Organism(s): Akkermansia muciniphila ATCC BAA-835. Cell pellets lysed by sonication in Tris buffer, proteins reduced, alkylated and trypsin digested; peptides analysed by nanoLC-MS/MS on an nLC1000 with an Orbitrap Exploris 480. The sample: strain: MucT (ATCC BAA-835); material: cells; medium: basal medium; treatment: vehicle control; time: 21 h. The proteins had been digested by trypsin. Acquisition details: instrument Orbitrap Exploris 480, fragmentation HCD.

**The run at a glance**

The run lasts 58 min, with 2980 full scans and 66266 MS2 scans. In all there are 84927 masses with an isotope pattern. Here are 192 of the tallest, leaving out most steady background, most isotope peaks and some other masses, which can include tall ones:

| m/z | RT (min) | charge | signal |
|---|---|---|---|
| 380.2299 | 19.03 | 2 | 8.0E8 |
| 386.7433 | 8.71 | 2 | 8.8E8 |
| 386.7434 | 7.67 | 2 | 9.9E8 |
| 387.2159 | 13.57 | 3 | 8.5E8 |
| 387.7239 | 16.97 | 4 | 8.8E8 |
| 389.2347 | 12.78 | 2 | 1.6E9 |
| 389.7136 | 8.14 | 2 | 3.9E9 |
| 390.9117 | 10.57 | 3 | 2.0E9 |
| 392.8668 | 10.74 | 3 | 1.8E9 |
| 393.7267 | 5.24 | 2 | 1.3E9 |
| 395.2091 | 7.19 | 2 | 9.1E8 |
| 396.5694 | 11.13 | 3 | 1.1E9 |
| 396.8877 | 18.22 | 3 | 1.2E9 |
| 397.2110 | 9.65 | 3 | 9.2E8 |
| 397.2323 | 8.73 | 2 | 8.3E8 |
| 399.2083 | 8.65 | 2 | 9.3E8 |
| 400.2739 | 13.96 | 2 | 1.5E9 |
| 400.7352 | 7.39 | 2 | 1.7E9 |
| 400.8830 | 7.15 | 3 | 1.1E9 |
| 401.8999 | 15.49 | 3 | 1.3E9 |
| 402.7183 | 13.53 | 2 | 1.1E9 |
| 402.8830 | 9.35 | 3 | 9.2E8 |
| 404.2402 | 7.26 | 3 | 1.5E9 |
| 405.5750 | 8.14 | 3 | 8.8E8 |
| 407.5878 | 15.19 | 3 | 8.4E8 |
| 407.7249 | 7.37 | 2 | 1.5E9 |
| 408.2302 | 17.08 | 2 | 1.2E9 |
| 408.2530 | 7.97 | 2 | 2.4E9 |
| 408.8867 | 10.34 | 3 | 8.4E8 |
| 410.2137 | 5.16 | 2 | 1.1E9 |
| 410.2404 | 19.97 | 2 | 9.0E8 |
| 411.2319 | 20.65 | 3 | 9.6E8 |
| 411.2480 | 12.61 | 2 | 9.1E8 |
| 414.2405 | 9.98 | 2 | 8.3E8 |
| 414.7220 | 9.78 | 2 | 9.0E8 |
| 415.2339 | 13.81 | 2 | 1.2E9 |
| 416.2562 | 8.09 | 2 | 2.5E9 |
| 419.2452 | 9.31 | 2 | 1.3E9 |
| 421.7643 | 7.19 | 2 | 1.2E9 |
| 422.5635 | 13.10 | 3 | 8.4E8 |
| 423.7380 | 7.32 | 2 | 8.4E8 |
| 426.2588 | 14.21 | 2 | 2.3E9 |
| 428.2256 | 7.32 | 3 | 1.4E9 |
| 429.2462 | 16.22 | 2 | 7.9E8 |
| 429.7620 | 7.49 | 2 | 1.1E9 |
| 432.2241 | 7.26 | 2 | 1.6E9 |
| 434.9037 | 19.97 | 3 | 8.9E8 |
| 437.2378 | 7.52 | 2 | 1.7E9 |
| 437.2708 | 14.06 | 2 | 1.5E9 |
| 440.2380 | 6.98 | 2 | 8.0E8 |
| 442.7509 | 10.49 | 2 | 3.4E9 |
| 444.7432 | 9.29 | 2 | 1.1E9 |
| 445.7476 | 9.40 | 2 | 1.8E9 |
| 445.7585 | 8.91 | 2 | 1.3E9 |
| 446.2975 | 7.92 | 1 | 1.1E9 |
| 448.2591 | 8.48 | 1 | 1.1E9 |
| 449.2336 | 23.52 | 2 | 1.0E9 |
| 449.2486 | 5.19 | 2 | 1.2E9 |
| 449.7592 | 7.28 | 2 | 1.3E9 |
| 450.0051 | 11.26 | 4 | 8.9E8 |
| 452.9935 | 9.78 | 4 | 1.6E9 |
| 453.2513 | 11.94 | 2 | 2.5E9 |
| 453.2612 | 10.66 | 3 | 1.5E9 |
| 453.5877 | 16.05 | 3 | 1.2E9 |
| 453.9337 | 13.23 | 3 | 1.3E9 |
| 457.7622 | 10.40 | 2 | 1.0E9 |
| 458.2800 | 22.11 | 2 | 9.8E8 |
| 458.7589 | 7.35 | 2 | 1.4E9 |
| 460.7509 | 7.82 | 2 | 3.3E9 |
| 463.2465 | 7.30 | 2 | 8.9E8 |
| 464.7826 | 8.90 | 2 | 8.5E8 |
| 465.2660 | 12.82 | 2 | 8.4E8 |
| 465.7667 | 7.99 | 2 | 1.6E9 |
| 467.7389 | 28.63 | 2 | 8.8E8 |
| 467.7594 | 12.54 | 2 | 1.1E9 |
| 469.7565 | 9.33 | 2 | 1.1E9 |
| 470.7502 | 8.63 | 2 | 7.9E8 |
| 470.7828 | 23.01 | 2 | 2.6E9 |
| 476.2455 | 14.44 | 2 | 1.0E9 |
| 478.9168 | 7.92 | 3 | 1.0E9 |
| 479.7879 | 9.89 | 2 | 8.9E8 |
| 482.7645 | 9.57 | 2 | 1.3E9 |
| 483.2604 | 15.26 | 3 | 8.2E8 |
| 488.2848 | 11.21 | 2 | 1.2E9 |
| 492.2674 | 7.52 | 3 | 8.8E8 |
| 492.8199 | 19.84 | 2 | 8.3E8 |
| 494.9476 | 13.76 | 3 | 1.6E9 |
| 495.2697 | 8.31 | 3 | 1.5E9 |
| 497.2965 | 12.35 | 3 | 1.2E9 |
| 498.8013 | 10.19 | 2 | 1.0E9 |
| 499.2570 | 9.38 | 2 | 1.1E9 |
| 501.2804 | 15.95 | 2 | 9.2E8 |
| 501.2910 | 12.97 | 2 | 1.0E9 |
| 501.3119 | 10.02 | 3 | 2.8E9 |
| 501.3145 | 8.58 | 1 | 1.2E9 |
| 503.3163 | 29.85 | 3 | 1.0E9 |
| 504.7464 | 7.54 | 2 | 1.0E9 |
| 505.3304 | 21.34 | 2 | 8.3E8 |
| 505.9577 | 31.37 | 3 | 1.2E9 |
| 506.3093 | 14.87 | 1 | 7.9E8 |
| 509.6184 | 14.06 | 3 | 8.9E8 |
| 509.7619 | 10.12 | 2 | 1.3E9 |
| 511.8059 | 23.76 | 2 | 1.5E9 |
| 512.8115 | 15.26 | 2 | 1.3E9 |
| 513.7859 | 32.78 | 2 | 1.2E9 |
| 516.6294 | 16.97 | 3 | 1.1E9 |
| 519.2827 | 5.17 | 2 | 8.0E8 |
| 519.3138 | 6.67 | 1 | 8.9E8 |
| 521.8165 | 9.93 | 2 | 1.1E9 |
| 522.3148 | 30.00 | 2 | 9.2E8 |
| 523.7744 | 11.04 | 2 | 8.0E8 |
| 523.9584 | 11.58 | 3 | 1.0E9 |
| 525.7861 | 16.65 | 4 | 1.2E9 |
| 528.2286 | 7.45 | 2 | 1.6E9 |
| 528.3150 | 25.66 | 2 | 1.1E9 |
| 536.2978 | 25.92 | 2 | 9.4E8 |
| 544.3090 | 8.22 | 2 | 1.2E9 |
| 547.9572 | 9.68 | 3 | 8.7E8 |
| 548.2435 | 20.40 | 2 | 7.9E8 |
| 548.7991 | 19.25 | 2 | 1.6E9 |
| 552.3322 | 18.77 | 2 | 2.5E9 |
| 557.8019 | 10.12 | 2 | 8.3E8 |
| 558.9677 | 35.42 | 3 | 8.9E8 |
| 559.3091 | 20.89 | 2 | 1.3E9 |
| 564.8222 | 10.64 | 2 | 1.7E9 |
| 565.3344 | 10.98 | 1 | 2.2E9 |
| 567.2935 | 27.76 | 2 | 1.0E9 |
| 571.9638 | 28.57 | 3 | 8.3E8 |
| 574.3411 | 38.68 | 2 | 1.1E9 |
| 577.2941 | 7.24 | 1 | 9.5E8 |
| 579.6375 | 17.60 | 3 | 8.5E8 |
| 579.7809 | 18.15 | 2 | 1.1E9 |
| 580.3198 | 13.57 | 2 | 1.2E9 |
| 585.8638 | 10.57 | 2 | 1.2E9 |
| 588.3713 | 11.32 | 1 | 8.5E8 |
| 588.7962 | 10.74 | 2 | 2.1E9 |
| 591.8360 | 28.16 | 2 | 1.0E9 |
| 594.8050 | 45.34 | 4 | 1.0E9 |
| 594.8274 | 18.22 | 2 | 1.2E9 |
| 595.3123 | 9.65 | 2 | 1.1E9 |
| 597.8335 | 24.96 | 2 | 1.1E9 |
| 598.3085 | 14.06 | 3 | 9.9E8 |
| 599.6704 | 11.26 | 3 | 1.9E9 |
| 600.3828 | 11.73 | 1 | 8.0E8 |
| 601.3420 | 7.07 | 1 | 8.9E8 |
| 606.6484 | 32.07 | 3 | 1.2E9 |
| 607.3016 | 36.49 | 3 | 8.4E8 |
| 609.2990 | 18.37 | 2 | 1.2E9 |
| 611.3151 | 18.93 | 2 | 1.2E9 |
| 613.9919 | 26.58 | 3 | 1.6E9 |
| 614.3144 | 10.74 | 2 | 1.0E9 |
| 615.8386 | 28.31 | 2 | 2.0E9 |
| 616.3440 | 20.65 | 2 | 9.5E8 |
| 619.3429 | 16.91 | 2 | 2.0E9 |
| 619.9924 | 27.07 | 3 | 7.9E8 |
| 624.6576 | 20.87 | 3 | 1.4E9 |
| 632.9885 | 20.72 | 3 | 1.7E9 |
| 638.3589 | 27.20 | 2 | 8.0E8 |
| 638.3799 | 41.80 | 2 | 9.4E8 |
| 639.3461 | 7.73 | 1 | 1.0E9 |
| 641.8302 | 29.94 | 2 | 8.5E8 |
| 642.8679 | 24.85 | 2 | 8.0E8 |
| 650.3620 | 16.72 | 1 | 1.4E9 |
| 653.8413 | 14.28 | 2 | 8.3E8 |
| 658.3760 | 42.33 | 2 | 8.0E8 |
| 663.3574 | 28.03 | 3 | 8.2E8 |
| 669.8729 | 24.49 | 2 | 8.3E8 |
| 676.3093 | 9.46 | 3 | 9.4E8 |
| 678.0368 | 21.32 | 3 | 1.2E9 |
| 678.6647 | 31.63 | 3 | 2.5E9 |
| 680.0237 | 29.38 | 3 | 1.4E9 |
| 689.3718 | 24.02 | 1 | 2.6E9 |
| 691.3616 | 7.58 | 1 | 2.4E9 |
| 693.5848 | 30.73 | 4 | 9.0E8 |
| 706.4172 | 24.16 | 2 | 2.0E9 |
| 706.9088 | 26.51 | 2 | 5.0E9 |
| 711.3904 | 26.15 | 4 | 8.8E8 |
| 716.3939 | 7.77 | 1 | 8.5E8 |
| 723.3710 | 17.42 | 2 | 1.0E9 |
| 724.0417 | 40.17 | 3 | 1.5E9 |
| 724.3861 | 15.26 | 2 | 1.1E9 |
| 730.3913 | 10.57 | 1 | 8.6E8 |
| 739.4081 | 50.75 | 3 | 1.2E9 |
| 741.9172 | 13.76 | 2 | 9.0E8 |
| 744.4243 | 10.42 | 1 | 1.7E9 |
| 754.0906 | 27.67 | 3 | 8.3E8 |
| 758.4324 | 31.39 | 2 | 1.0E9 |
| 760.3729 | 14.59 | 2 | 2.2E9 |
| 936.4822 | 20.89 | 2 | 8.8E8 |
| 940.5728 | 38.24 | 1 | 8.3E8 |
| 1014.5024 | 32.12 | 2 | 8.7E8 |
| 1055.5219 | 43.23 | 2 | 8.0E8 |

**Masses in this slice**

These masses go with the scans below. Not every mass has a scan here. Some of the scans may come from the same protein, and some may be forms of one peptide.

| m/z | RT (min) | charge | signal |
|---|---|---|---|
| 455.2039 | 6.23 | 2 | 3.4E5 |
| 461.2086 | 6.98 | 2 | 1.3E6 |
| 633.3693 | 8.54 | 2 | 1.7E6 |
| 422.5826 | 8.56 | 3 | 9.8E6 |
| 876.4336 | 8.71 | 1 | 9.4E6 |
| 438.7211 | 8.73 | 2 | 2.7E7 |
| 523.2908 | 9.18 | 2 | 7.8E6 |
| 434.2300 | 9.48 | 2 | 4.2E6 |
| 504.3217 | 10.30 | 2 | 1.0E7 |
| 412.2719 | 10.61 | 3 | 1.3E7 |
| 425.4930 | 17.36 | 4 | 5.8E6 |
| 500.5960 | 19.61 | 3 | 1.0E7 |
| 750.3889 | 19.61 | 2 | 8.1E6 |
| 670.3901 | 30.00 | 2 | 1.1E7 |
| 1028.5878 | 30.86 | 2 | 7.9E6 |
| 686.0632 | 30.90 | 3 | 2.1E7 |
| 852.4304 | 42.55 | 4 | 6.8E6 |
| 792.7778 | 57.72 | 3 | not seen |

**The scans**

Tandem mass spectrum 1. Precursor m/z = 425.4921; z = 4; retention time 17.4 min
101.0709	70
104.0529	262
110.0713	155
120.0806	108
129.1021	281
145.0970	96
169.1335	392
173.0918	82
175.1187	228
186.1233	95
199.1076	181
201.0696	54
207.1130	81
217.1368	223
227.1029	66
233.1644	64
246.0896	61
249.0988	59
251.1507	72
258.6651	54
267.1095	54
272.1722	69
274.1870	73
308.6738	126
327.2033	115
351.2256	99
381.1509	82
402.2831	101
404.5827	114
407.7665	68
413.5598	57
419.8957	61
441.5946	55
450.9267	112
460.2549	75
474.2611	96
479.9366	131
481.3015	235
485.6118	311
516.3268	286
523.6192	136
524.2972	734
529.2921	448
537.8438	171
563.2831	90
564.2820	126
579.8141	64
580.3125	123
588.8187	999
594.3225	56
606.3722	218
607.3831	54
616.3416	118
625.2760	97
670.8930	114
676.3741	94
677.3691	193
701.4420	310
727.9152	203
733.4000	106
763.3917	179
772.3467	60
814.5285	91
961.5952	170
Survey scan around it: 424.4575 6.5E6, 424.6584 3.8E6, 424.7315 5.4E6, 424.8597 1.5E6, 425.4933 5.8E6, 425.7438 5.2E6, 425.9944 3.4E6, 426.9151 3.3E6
What each peak is: y1 +R at 175.1187; y2 +V at 274.1870; y3 +K at 402.2831; y4 +N at 516.3268; y4^2 at 258.6651; y6 +GK at 701.4420; y6^2 at 351.2256; y7 +I at 814.5285; y7^2 at 407.7665; y8 +F at 961.5952; y8^2 at 481.3015; y9^2 +I at 537.8438; y10^2 +H at 606.3722; y10^3 at 404.5827; y11^2 +E at 670.8930; y12^2 +N at 727.9152; y12^3 at 485.6118; y13^3 +M at 529.2921; b5 at 625.2760; a2 at 217.1368; int GK at 186.1233; int MN at 246.0896; int EH-H2O at 249.0988; int HI at 251.1507; int EH at 267.1095; int NEH at 381.1509; imm(M) at 104.0529; imm(H) at 110.0713; imm(F) at 120.0806
Match: LMNEHIFIGKNKVR, probability 0.99
Protein: Alpha/beta hydrolase (Amuc_0194, B2UM89)

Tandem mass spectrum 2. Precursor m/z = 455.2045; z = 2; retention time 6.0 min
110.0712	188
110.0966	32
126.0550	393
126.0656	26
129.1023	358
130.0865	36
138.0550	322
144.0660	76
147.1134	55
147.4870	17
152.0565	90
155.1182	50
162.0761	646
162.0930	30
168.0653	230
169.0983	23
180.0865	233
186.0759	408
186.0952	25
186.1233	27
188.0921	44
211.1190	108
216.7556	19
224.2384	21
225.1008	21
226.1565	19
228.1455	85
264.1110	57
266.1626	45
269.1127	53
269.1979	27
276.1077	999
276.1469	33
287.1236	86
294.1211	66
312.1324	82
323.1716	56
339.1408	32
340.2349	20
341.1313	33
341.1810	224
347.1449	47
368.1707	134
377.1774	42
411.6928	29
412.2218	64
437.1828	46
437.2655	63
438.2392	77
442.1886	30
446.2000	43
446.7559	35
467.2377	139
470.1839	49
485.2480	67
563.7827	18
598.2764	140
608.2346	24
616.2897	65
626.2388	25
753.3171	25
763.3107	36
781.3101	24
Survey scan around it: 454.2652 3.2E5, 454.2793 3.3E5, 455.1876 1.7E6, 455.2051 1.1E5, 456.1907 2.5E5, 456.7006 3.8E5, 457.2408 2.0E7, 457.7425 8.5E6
What each peak is: y1 +K at 147.1134; y7 at 781.3101; b2 +KG at 186.1233; y1-H2O at 129.1023; y1-NH3 at 130.0865; b2-NH3 at 169.0983; precursor-H2O^2 at 446.2000
Match: KGGM(ox)DEEK, probability 0.30
Protein: Alpha/beta hydrolase (Amuc_0194, B2UM89), if the peptide is right

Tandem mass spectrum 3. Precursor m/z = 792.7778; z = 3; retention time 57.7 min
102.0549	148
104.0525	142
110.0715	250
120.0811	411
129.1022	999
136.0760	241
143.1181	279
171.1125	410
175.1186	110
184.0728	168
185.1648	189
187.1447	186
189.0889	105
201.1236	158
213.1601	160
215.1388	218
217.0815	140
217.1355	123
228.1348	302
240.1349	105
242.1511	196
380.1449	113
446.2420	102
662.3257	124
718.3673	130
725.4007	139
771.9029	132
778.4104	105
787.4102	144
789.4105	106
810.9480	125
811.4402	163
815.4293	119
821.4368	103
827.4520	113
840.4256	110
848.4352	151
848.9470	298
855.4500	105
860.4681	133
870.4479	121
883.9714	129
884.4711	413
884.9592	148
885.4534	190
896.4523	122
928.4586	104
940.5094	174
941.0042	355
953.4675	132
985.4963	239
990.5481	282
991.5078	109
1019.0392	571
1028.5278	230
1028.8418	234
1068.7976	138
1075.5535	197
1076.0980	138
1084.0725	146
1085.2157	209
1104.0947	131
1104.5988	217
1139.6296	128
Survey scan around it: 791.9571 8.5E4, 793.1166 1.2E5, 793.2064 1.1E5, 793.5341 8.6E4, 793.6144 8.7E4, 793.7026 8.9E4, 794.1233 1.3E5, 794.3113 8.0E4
What each peak is: y1 +R at 175.1186; y12^2 at 718.3673; y14^2 +FL at 848.4352; y15^2 +A at 883.9714; y16^2 +L at 940.5094; b2 +VA at 171.1125; b3 +G at 228.1348; a2 at 143.1181; imm(M) at 104.0525; imm(F) at 120.0811; y16^2 13C at 941.0042
Match: VAGLGVLAFLIGWMIWRSGSSR, probability 0.85
Protein: Uncharacterized protein (Amuc_1959, B2UNQ6)

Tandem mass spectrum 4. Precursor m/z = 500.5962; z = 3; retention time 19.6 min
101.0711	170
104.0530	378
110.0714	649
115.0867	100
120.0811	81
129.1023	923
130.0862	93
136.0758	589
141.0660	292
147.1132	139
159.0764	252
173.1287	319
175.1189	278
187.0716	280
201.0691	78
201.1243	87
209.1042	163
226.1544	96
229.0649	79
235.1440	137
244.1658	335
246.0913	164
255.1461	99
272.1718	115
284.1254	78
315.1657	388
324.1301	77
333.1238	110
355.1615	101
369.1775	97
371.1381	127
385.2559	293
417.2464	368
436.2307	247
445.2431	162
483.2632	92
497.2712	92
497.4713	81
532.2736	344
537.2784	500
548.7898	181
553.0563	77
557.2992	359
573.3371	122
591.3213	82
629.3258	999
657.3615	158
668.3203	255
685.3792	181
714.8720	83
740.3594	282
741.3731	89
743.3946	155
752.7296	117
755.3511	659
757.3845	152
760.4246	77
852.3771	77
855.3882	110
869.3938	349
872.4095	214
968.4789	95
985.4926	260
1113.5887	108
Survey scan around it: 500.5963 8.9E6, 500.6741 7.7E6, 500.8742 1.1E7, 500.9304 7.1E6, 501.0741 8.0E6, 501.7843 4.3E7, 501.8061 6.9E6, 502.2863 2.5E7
What each peak is: y1 +R at 175.1189; y3 +LE at 417.2464; y4 +D at 532.2736; y5 +P at 629.3258; y5^2 at 315.1657; y6 +Q at 757.3845; y7 +D at 872.4095; y8 +L at 985.4926; y9 +K at 1113.5887; y9^2 at 557.2992; y11^2 +TV at 657.3615; y12^2 +D at 714.8720; b2 +AD at 187.0716; b7 at 743.3946; b8^2 +Q at 436.2307; y6-NH3 at 740.3594; y7-NH3 at 855.3882; y9-NH3^2 at 548.7898; b4-H2O at 369.1775; b5-H2O at 497.2712; a2 at 159.0764; imm(Q) at 101.0711
Match: ADTVKLDQPDLER, probability 0.99
Protein: Nitroreductase (Amuc_0248, B2UME2)

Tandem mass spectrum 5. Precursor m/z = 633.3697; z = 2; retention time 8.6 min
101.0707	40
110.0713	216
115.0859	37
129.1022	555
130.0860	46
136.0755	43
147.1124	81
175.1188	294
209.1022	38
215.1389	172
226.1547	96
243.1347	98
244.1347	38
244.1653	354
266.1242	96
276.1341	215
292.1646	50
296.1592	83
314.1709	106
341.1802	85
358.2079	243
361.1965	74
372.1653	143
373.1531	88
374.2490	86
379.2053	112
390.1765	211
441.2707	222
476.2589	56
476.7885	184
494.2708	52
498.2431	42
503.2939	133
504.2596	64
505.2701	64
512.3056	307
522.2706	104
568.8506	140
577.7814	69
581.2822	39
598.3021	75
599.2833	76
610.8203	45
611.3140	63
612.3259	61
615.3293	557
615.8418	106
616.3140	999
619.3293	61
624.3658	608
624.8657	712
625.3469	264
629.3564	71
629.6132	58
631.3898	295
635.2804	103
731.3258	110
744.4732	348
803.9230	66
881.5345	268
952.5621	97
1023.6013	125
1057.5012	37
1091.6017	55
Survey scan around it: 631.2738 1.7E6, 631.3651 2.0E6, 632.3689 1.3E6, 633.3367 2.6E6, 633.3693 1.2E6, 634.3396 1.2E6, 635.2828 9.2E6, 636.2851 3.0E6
What each peak is: y1 +R at 175.1188; y3 +AK at 374.2490; y4 +E at 503.2939; y5 +K at 631.3898; y6 +L at 744.4732; y7 +H at 881.5345; y7^2 at 441.2707; y8 +A at 952.5621; y8^2 at 476.7885; y9 +A at 1023.6013; y9^2 at 512.3056; y10^2 +L at 568.8506; b2 +EL at 243.1347; b3 +A at 314.1709; b5 +AH at 522.2706; b3-H2O at 296.1592; b5-H2O at 504.2596; a2 at 215.1389; a5 at 494.2708; precursor-H2O^2 at 624.3658; precursor-NH3^2 at 624.8657; int AH at 209.1022; imm(H) at 110.0713
Match: ELAAHLKEAKR, probability 0.99
Protein: Alpha/beta hydrolase (Amuc_0194, B2UM89)

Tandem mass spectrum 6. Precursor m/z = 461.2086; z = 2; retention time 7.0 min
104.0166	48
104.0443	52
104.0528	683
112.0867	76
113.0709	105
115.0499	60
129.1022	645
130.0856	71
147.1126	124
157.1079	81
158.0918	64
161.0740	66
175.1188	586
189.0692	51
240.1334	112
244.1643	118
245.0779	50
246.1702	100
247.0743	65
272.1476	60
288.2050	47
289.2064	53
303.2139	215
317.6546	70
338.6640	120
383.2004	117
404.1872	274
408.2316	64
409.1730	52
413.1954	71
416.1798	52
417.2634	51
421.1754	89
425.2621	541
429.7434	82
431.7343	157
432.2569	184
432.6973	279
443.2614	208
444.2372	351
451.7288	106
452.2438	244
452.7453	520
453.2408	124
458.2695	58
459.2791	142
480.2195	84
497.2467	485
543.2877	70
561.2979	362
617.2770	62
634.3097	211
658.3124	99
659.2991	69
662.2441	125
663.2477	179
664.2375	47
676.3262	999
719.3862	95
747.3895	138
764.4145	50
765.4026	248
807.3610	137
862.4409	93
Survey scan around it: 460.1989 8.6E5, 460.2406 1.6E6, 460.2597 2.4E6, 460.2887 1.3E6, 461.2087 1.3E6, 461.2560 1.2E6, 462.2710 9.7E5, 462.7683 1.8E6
What each peak is: y1 +R at 175.1188; y2 +K at 303.2139; y3 +E at 432.2569; y4 +E at 561.2979; y5 +D at 676.3262; y5^2 at 338.6640; y6 +M at 807.3610; y6^2 at 404.1872; y7^2 +G at 432.6973; b2 +GG at 115.0499; y1-H2O at 157.1079; y1-NH3 at 158.0918; y4-H2O at 543.2877; y4-H2O^2 at 272.1476; y5-H2O at 658.3124; y5-NH3 at 659.2991; imm(M) at 104.0528; imm(R-NH3) at 112.0867
Match: GGMDEEKR, probability 0.99
Protein: Alpha/beta hydrolase (Amuc_0194, B2UM89)
Further peaks fit a co-eluting peptide: RPQDHIR [z=2] - y2 at 288.2050; y3 at 425.2621; b4 at 497.2467; b5 at 634.3097; b6 at 747.3895; y6 at 765.4026

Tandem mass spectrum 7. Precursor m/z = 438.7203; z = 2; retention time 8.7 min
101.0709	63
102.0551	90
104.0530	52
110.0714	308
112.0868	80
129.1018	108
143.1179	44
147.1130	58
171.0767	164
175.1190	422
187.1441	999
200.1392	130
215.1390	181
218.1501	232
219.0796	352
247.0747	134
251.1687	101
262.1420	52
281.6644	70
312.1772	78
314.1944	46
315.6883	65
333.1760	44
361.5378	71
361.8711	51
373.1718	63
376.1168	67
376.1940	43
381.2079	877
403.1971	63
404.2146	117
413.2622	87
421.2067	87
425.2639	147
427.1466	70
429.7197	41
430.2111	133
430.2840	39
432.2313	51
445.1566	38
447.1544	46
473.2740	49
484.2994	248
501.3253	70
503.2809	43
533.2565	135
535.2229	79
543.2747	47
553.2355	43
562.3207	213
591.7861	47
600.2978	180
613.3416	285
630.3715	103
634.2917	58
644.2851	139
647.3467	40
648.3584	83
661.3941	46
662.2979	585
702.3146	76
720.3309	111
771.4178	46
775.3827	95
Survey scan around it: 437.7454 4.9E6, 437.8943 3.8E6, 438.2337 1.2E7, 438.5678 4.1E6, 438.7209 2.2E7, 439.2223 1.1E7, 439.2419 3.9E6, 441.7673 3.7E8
What each peak is: y1 +K at 147.1130; y2 +A at 218.1501; y3 +D at 333.1760; y4 +A at 404.2146; y5 +E at 533.2565; y6 +E at 662.2979; y7 +L at 775.3827; b2 +TL at 215.1390; y1-H2O at 129.1018; y2-H2O at 200.1392; y6-H2O at 644.2851; a2 at 187.1441; int EEAD at 445.1566; imm(E) at 102.0551
Match: TLEEADAK, probability 0.99
Protein: Alpha/beta hydrolase (Amuc_0194, B2UM89)

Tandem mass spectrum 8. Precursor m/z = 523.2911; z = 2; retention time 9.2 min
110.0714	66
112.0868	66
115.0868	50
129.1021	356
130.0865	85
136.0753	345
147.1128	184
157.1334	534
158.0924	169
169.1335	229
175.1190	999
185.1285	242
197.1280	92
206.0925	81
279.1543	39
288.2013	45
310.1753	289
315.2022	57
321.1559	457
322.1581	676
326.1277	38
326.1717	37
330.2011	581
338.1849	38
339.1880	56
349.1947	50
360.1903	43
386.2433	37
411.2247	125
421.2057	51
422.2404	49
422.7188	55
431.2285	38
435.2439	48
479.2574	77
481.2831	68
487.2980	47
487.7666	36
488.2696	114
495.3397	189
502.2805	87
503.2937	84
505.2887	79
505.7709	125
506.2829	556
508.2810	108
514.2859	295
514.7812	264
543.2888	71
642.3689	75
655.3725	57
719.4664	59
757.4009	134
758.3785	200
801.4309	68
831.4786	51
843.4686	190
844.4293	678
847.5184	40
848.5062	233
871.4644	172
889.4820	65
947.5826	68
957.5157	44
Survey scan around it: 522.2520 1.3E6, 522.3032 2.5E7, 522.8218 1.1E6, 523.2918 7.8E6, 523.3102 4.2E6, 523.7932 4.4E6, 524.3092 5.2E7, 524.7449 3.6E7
What each peak is: y1 +R at 175.1190; y2 +I at 288.2013; y4 +QS at 503.2937; y5^2 +R at 330.2011; y7^2 +SD at 431.2285; b2 +AL at 185.1285; b5 +SDR at 543.2888; b7 +QS at 758.3785; b8 +I at 871.4644; y1-NH3 at 158.0924; y5-NH3 at 642.3689; y6-NH3 at 757.4009; y7-NH3 at 844.4293; y7-NH3^2 at 422.7188; y8-NH3 at 957.5157; y8-NH3^2 at 479.2574; a2 at 157.1334; a8 at 843.4686; precursor-H2O^2 at 514.2859; precursor-NH3^2 at 514.7812; imm(R-NH3) at 112.0868
Match: ALSDRQSIR, probability 0.99
Protein: Nitroreductase (Amuc_0248, B2UME2)

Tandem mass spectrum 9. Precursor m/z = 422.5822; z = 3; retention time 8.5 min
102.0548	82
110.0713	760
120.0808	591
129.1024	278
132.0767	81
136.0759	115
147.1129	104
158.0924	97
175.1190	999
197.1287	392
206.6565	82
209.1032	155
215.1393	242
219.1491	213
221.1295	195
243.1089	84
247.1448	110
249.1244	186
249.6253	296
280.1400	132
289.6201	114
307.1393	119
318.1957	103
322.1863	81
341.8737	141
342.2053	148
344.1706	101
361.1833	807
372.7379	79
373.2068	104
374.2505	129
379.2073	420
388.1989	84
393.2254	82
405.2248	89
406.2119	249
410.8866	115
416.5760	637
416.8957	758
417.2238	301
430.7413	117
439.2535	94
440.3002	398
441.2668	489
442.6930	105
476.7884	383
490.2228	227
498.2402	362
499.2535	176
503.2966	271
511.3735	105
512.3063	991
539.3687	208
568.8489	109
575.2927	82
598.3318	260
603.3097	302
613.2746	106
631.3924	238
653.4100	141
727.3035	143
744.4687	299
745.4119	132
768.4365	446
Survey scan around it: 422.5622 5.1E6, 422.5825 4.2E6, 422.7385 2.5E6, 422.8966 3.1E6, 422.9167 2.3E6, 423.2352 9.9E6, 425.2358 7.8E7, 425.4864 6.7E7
The same neutral mass as scan 5, at another charge and at about the same time. The peaks in common include scan 5's y3, y4, y5, y6, y7^2, y8^2, y9^2 and y10^2.
What each peak is: y1 +R at 175.1190; y3 +AK at 374.2505; y4 +E at 503.2966; y5 +K at 631.3924; y6 +L at 744.4687; y6^2 at 372.7379; y7^2 +H at 441.2668; y8^2 +A at 476.7884; y8^3 at 318.1957; y9^2 +A at 512.3063; y9^3 at 341.8737; y10^2 +L at 568.8489; y1-NH3 at 158.0924; a1 at 102.0548; a2 at 215.1393; precursor-H2O^3 at 416.5760; int AAH at 280.1400; int AHL at 322.1863; int LAAH at 393.2254; imm(H) at 110.0713; y9^3 13C at 342.2053
Match: ELAAHLKEAKR, probability 0.99
Protein: Alpha/beta hydrolase (Amuc_0194, B2UM89)
Further peaks fit a co-eluting peptide: VRALVNDHGER [z=3] - y3 at 361.1833; b4 at 440.3002; y4 at 498.2402; b5 at 539.3687; b6 at 653.4100; b7 at 768.4365

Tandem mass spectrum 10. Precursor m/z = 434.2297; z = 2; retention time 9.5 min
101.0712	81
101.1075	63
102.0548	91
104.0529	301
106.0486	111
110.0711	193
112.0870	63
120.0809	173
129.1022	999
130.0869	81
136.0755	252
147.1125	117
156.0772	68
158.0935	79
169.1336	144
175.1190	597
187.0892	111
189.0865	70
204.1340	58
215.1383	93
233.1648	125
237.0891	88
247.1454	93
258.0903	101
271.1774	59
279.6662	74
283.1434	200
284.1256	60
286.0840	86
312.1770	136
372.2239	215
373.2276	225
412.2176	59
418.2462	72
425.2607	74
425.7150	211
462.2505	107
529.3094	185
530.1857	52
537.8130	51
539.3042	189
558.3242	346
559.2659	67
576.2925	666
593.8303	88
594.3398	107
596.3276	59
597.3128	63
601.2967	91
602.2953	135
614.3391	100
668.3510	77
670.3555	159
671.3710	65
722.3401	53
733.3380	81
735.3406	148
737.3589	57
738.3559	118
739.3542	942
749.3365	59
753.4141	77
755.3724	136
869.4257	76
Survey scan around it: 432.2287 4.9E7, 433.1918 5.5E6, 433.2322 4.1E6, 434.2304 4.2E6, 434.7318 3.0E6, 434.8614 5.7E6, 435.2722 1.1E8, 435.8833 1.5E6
What each peak is: y1 +R at 175.1190; y4 +ACI at 462.2505; y5 +N at 576.2925; y6 +Y at 739.3542; y1-NH3 at 158.0935; y2-NH3 at 271.1774; y5-NH3 at 559.2659; y6-NH3 at 722.3401; a1 at 101.1075; precursor-NH3^2 at 425.7150; imm(R-NH3) at 112.0870; imm(Y) at 136.0755
Match: KYNACIR, probability 0.99
Protein: Alpha/beta hydrolase (Amuc_0194, B2UM89)

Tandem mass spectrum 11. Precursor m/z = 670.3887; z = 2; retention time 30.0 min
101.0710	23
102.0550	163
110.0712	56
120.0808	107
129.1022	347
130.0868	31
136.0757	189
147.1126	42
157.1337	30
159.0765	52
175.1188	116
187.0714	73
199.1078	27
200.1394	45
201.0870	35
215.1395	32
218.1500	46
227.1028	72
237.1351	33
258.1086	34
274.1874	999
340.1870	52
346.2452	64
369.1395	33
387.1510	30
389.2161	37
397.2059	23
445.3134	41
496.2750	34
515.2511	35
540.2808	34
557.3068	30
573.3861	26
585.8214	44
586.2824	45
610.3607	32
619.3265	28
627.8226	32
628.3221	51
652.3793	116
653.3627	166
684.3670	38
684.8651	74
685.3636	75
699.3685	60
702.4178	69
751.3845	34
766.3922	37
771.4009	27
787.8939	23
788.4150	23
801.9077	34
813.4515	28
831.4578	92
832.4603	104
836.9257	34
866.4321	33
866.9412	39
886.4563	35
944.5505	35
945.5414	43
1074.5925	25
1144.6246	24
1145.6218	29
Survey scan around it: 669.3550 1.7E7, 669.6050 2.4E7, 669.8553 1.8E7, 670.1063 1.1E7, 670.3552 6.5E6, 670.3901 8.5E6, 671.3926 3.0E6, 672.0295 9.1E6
What each peak is: none made
Match: no peptide assigned
Several fragments fit a peptide of similar m/z: DAAKEALKSNPELYAEIEEQVKAK [z=4] - y1 at 147.1126; b2 at 187.0714; y2 at 218.1500; b3 at 258.1086; y3 at 346.2452; y4 at 445.3134; b6 at 586.2824; b7 at 699.3685; y6 at 702.4178; y7 at 831.4578; y10 at 1144.6246

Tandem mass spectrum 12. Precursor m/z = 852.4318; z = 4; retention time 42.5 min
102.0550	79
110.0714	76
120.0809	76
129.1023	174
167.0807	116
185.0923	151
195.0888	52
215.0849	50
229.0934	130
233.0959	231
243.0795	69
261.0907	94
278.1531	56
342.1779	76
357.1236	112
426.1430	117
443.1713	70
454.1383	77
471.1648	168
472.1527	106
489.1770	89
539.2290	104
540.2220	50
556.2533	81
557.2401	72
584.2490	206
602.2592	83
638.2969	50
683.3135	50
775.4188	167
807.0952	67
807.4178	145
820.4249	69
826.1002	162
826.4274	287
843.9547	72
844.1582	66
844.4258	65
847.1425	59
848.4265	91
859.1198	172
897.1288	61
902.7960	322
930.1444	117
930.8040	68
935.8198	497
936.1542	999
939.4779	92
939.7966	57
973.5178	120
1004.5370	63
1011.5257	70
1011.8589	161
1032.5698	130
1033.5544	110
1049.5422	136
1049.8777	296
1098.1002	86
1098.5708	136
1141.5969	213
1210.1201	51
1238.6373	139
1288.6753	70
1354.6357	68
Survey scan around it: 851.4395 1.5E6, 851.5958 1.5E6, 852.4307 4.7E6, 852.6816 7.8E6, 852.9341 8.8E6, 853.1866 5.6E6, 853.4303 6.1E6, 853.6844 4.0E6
What each peak is: y2 +MK at 278.1531; y6 at 775.4188; y18^2 at 1032.5698; y20^2 +SM at 1141.5969; y21^2 +H at 1210.1201; y21^3 at 807.0952; y22^2 +G at 1238.6373; y22^3 at 826.1002; y23^3 +V at 859.1198; y24^3 +M at 902.7960; y25^3 +V at 935.8198; y26^3 +I at 973.5178; y27^3 +N at 1011.5257; y28^3 +N at 1049.5422; b2 +EM at 261.0907; b4 +NN at 489.1770; b5 +I at 602.2592; y1-H2O at 129.1023; b2-H2O at 243.0795; b3-H2O at 357.1236; b4-H2O at 471.1648; b4-NH3 at 472.1527; b5-H2O at 584.2490; b6-H2O at 683.3135; a1 at 102.0550; a2 at 233.0959; int GH at 195.0888; int NN at 229.0934; int NNI at 342.1779; imm(H) at 110.0714; imm(F) at 120.0809; y22^3 13C at 826.4274; y25^3 13C at 936.1542; y27^3 13C at 1011.8589; y28^3 13C at 1049.8777
Match: EMNNIVMVGHSMGGLITRFNNSTKPWTLMK, probability 0.90
Protein: Alpha/beta hydrolase (Amuc_0194, B2UM89)

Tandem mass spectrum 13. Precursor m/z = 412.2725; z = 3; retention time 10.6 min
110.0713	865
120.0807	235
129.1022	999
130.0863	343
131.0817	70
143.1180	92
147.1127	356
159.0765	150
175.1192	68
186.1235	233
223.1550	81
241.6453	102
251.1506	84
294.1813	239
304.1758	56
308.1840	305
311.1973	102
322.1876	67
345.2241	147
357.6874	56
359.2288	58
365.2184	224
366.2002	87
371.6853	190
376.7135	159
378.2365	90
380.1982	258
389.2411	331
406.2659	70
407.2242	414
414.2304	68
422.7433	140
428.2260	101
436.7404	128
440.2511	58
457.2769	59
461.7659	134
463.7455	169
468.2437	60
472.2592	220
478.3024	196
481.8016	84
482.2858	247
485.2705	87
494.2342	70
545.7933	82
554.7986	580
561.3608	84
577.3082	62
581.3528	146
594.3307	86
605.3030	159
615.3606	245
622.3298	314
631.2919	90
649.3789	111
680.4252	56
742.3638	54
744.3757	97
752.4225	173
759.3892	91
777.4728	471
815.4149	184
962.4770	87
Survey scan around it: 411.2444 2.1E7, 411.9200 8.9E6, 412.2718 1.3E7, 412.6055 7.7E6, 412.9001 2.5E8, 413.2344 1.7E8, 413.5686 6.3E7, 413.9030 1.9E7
What each peak is: y1 +K at 147.1127; y9^2 at 561.3608; b5 at 649.3789; y1-H2O at 129.1022; y1-NH3 at 130.0863; precursor-H2O^3 at 406.2659; imm(H) at 110.0713
Match: ILREHLVKVK, probability 0.90
Protein: Alpha/beta hydrolase (Amuc_0194, B2UM89)
Further peaks fit a co-eluting peptide: KGEGIHHIAFK [z=3] - b2 at 186.1235; y2 at 294.1813; y3 at 365.2184; y4 at 478.3024; b5 at 485.2705; y5 at 615.3606; b6 at 622.3298; y6 at 752.4225; b7 at 759.3892

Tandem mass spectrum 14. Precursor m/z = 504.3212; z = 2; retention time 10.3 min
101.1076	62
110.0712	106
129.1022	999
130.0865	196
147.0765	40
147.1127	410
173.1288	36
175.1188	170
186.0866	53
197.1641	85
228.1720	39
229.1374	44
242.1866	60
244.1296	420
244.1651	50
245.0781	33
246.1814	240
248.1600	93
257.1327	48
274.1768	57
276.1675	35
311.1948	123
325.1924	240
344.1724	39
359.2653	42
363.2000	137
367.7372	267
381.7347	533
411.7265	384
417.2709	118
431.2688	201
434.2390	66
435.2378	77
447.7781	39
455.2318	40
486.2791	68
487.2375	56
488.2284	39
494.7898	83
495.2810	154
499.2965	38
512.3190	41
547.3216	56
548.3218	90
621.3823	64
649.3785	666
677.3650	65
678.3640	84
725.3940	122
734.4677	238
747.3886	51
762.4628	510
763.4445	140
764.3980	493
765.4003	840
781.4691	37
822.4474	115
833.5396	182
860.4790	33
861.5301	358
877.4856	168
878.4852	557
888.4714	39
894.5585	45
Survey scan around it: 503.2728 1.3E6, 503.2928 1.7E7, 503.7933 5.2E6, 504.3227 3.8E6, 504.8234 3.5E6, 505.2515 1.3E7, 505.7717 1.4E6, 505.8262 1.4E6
Compared with scan 13, this peptide measures about 227.17 Da lighter. The peaks in common include that scan's b5 and y1. Moved by the same mass, divided by the ion's charge: that scan's y9^2 to 447.7781 (y7^2 here).
What each peak is: y1 +K at 147.1127; y2 +V at 246.1814; y3 +L at 359.2653; y6 +REH at 781.4691; y7 +L at 894.5585; y7^2 at 447.7781; b4 at 512.3190; b5 +H at 649.3785; b5^2 at 325.1924; b6 +L at 762.4628; b6^2 at 381.7347; b7 +V at 861.5301; b7^2 at 431.2688; y1-H2O at 129.1022; y1-NH3 at 130.0865; y2-H2O at 228.1720; a5 at 621.3823; a6 at 734.4677; a7 at 833.5396; imm(K) at 101.1076; imm(H) at 110.0712
Match: ILREHLVK, probability 0.99
Protein: Alpha/beta hydrolase (Amuc_0194, B2UM89)

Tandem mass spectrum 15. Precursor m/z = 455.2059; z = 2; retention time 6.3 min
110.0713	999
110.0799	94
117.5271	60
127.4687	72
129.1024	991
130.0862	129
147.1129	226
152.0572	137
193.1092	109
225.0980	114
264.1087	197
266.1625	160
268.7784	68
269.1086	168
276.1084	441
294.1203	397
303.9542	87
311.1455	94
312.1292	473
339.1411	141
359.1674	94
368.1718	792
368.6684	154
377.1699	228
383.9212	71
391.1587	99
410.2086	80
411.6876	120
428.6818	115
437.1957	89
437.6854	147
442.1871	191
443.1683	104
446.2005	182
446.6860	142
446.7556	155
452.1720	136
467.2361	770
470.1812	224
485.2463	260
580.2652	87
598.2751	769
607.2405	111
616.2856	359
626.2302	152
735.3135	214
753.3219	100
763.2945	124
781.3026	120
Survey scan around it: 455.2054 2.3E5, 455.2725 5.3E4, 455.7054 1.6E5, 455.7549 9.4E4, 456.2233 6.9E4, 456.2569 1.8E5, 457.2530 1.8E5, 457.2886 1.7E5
What each peak is: none made
Match: no reliable match

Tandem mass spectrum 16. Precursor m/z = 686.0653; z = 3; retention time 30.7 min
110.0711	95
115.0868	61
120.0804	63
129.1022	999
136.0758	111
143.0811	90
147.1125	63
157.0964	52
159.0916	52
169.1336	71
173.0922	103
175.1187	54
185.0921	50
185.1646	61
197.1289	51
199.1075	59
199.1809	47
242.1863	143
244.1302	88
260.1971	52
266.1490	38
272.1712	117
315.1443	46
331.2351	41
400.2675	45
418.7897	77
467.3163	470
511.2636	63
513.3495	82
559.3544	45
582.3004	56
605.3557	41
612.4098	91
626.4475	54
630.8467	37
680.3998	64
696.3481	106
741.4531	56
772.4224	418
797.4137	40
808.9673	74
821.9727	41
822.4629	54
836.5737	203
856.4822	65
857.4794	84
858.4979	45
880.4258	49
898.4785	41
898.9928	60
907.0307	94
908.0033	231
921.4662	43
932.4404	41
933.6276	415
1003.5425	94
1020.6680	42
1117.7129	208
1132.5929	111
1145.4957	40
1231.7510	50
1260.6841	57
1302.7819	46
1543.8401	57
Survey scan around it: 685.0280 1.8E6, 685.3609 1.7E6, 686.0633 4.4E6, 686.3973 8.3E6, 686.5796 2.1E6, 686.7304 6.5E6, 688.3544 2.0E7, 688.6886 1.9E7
What each peak is: y2 +RP at 272.1712; y3 +K at 400.2675; y4 +L at 513.3495; y7 +PII at 836.5737; y7^2 at 418.7897; y8 +P at 933.6276; y8^2 at 467.3163; y9 +S at 1020.6680; y10 +P at 1117.7129; y10^2 at 559.3544; y11 +N at 1231.7510; y12 +A at 1302.7819; y14^2 +WQ at 808.9673; y15^2 +V at 858.4979; y16^2 +P at 907.0307; b2 +AA at 143.0811; b3 +T at 244.1302; b15 at 1543.8401; b9-H2O at 921.4662; a2 at 115.0868; int PVWQ at 511.2636; int PVWQA at 582.3004; int PVWQAN at 696.3481; imm(W) at 159.0916
Match: AATPVWQANPSPPIILKRP, probability 0.99
Protein: Alpha/beta hydrolase (Amuc_0194, B2UM89)

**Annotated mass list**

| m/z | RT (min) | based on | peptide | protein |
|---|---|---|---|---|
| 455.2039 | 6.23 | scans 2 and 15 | KGGM(ox)DEEK (only a guess) | Alpha/beta hydrolase (B2UM89), if the peptide is right |
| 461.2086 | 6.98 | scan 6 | GGMDEEKR | Alpha/beta hydrolase (B2UM89) |
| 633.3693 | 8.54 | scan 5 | ELAAHLKEAKR | Alpha/beta hydrolase (B2UM89) |
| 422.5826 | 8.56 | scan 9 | ELAAHLKEAKR | Alpha/beta hydrolase (B2UM89) |
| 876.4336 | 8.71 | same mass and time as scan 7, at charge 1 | TLEEADAK | Alpha/beta hydrolase (B2UM89) |
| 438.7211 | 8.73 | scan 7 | TLEEADAK | Alpha/beta hydrolase (B2UM89) |
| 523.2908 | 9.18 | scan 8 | ALSDRQSIR | Nitroreductase (B2UME2) |
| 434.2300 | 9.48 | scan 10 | KYNACIR | Alpha/beta hydrolase (B2UM89) |
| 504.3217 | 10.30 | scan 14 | ILREHLVK | Alpha/beta hydrolase (B2UM89) |
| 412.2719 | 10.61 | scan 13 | ILREHLVKVK | Alpha/beta hydrolase (B2UM89) |
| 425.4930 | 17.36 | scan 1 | LMNEHIFIGKNKVR | Alpha/beta hydrolase (B2UM89) |
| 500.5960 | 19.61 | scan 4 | ADTVKLDQPDLER | Nitroreductase (B2UME2) |
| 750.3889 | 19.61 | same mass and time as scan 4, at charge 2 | ADTVKLDQPDLER | Nitroreductase (B2UME2) |
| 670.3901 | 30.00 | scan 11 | unassigned | - |
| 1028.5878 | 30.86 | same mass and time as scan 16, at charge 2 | AATPVWQANPSPPIILKRP | Alpha/beta hydrolase (B2UM89) |
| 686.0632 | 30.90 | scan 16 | AATPVWQANPSPPIILKRP | Alpha/beta hydrolase (B2UM89) |
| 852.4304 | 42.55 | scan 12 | EMNNIVMVGHSMGGLITRFNNSTKPWTLMK | Alpha/beta hydrolase (B2UM89) |
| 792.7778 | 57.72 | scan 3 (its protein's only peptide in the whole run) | VAGLGVLAFLIGWMIWRSGSSR | Uncharacterized protein (B2UNQ6) (rests on one peptide) |

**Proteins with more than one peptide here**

- Scans 1, 5, 6, 7, 9, 10, 12, 13, 14 and 16: 9 peptides of Alpha/beta hydrolase (Amuc_0194, B2UM89). These scans cover residues 63-80, 82-89, 185-198, 320-349, 538-547 and 551-577 of its 577 residues. Scan 2 may belong here too.
- Scans 4 and 8: 2 peptides of Nitroreductase (Amuc_0248, B2UME2). These scans cover residues 22-34 and 41-49 of its 193 residues.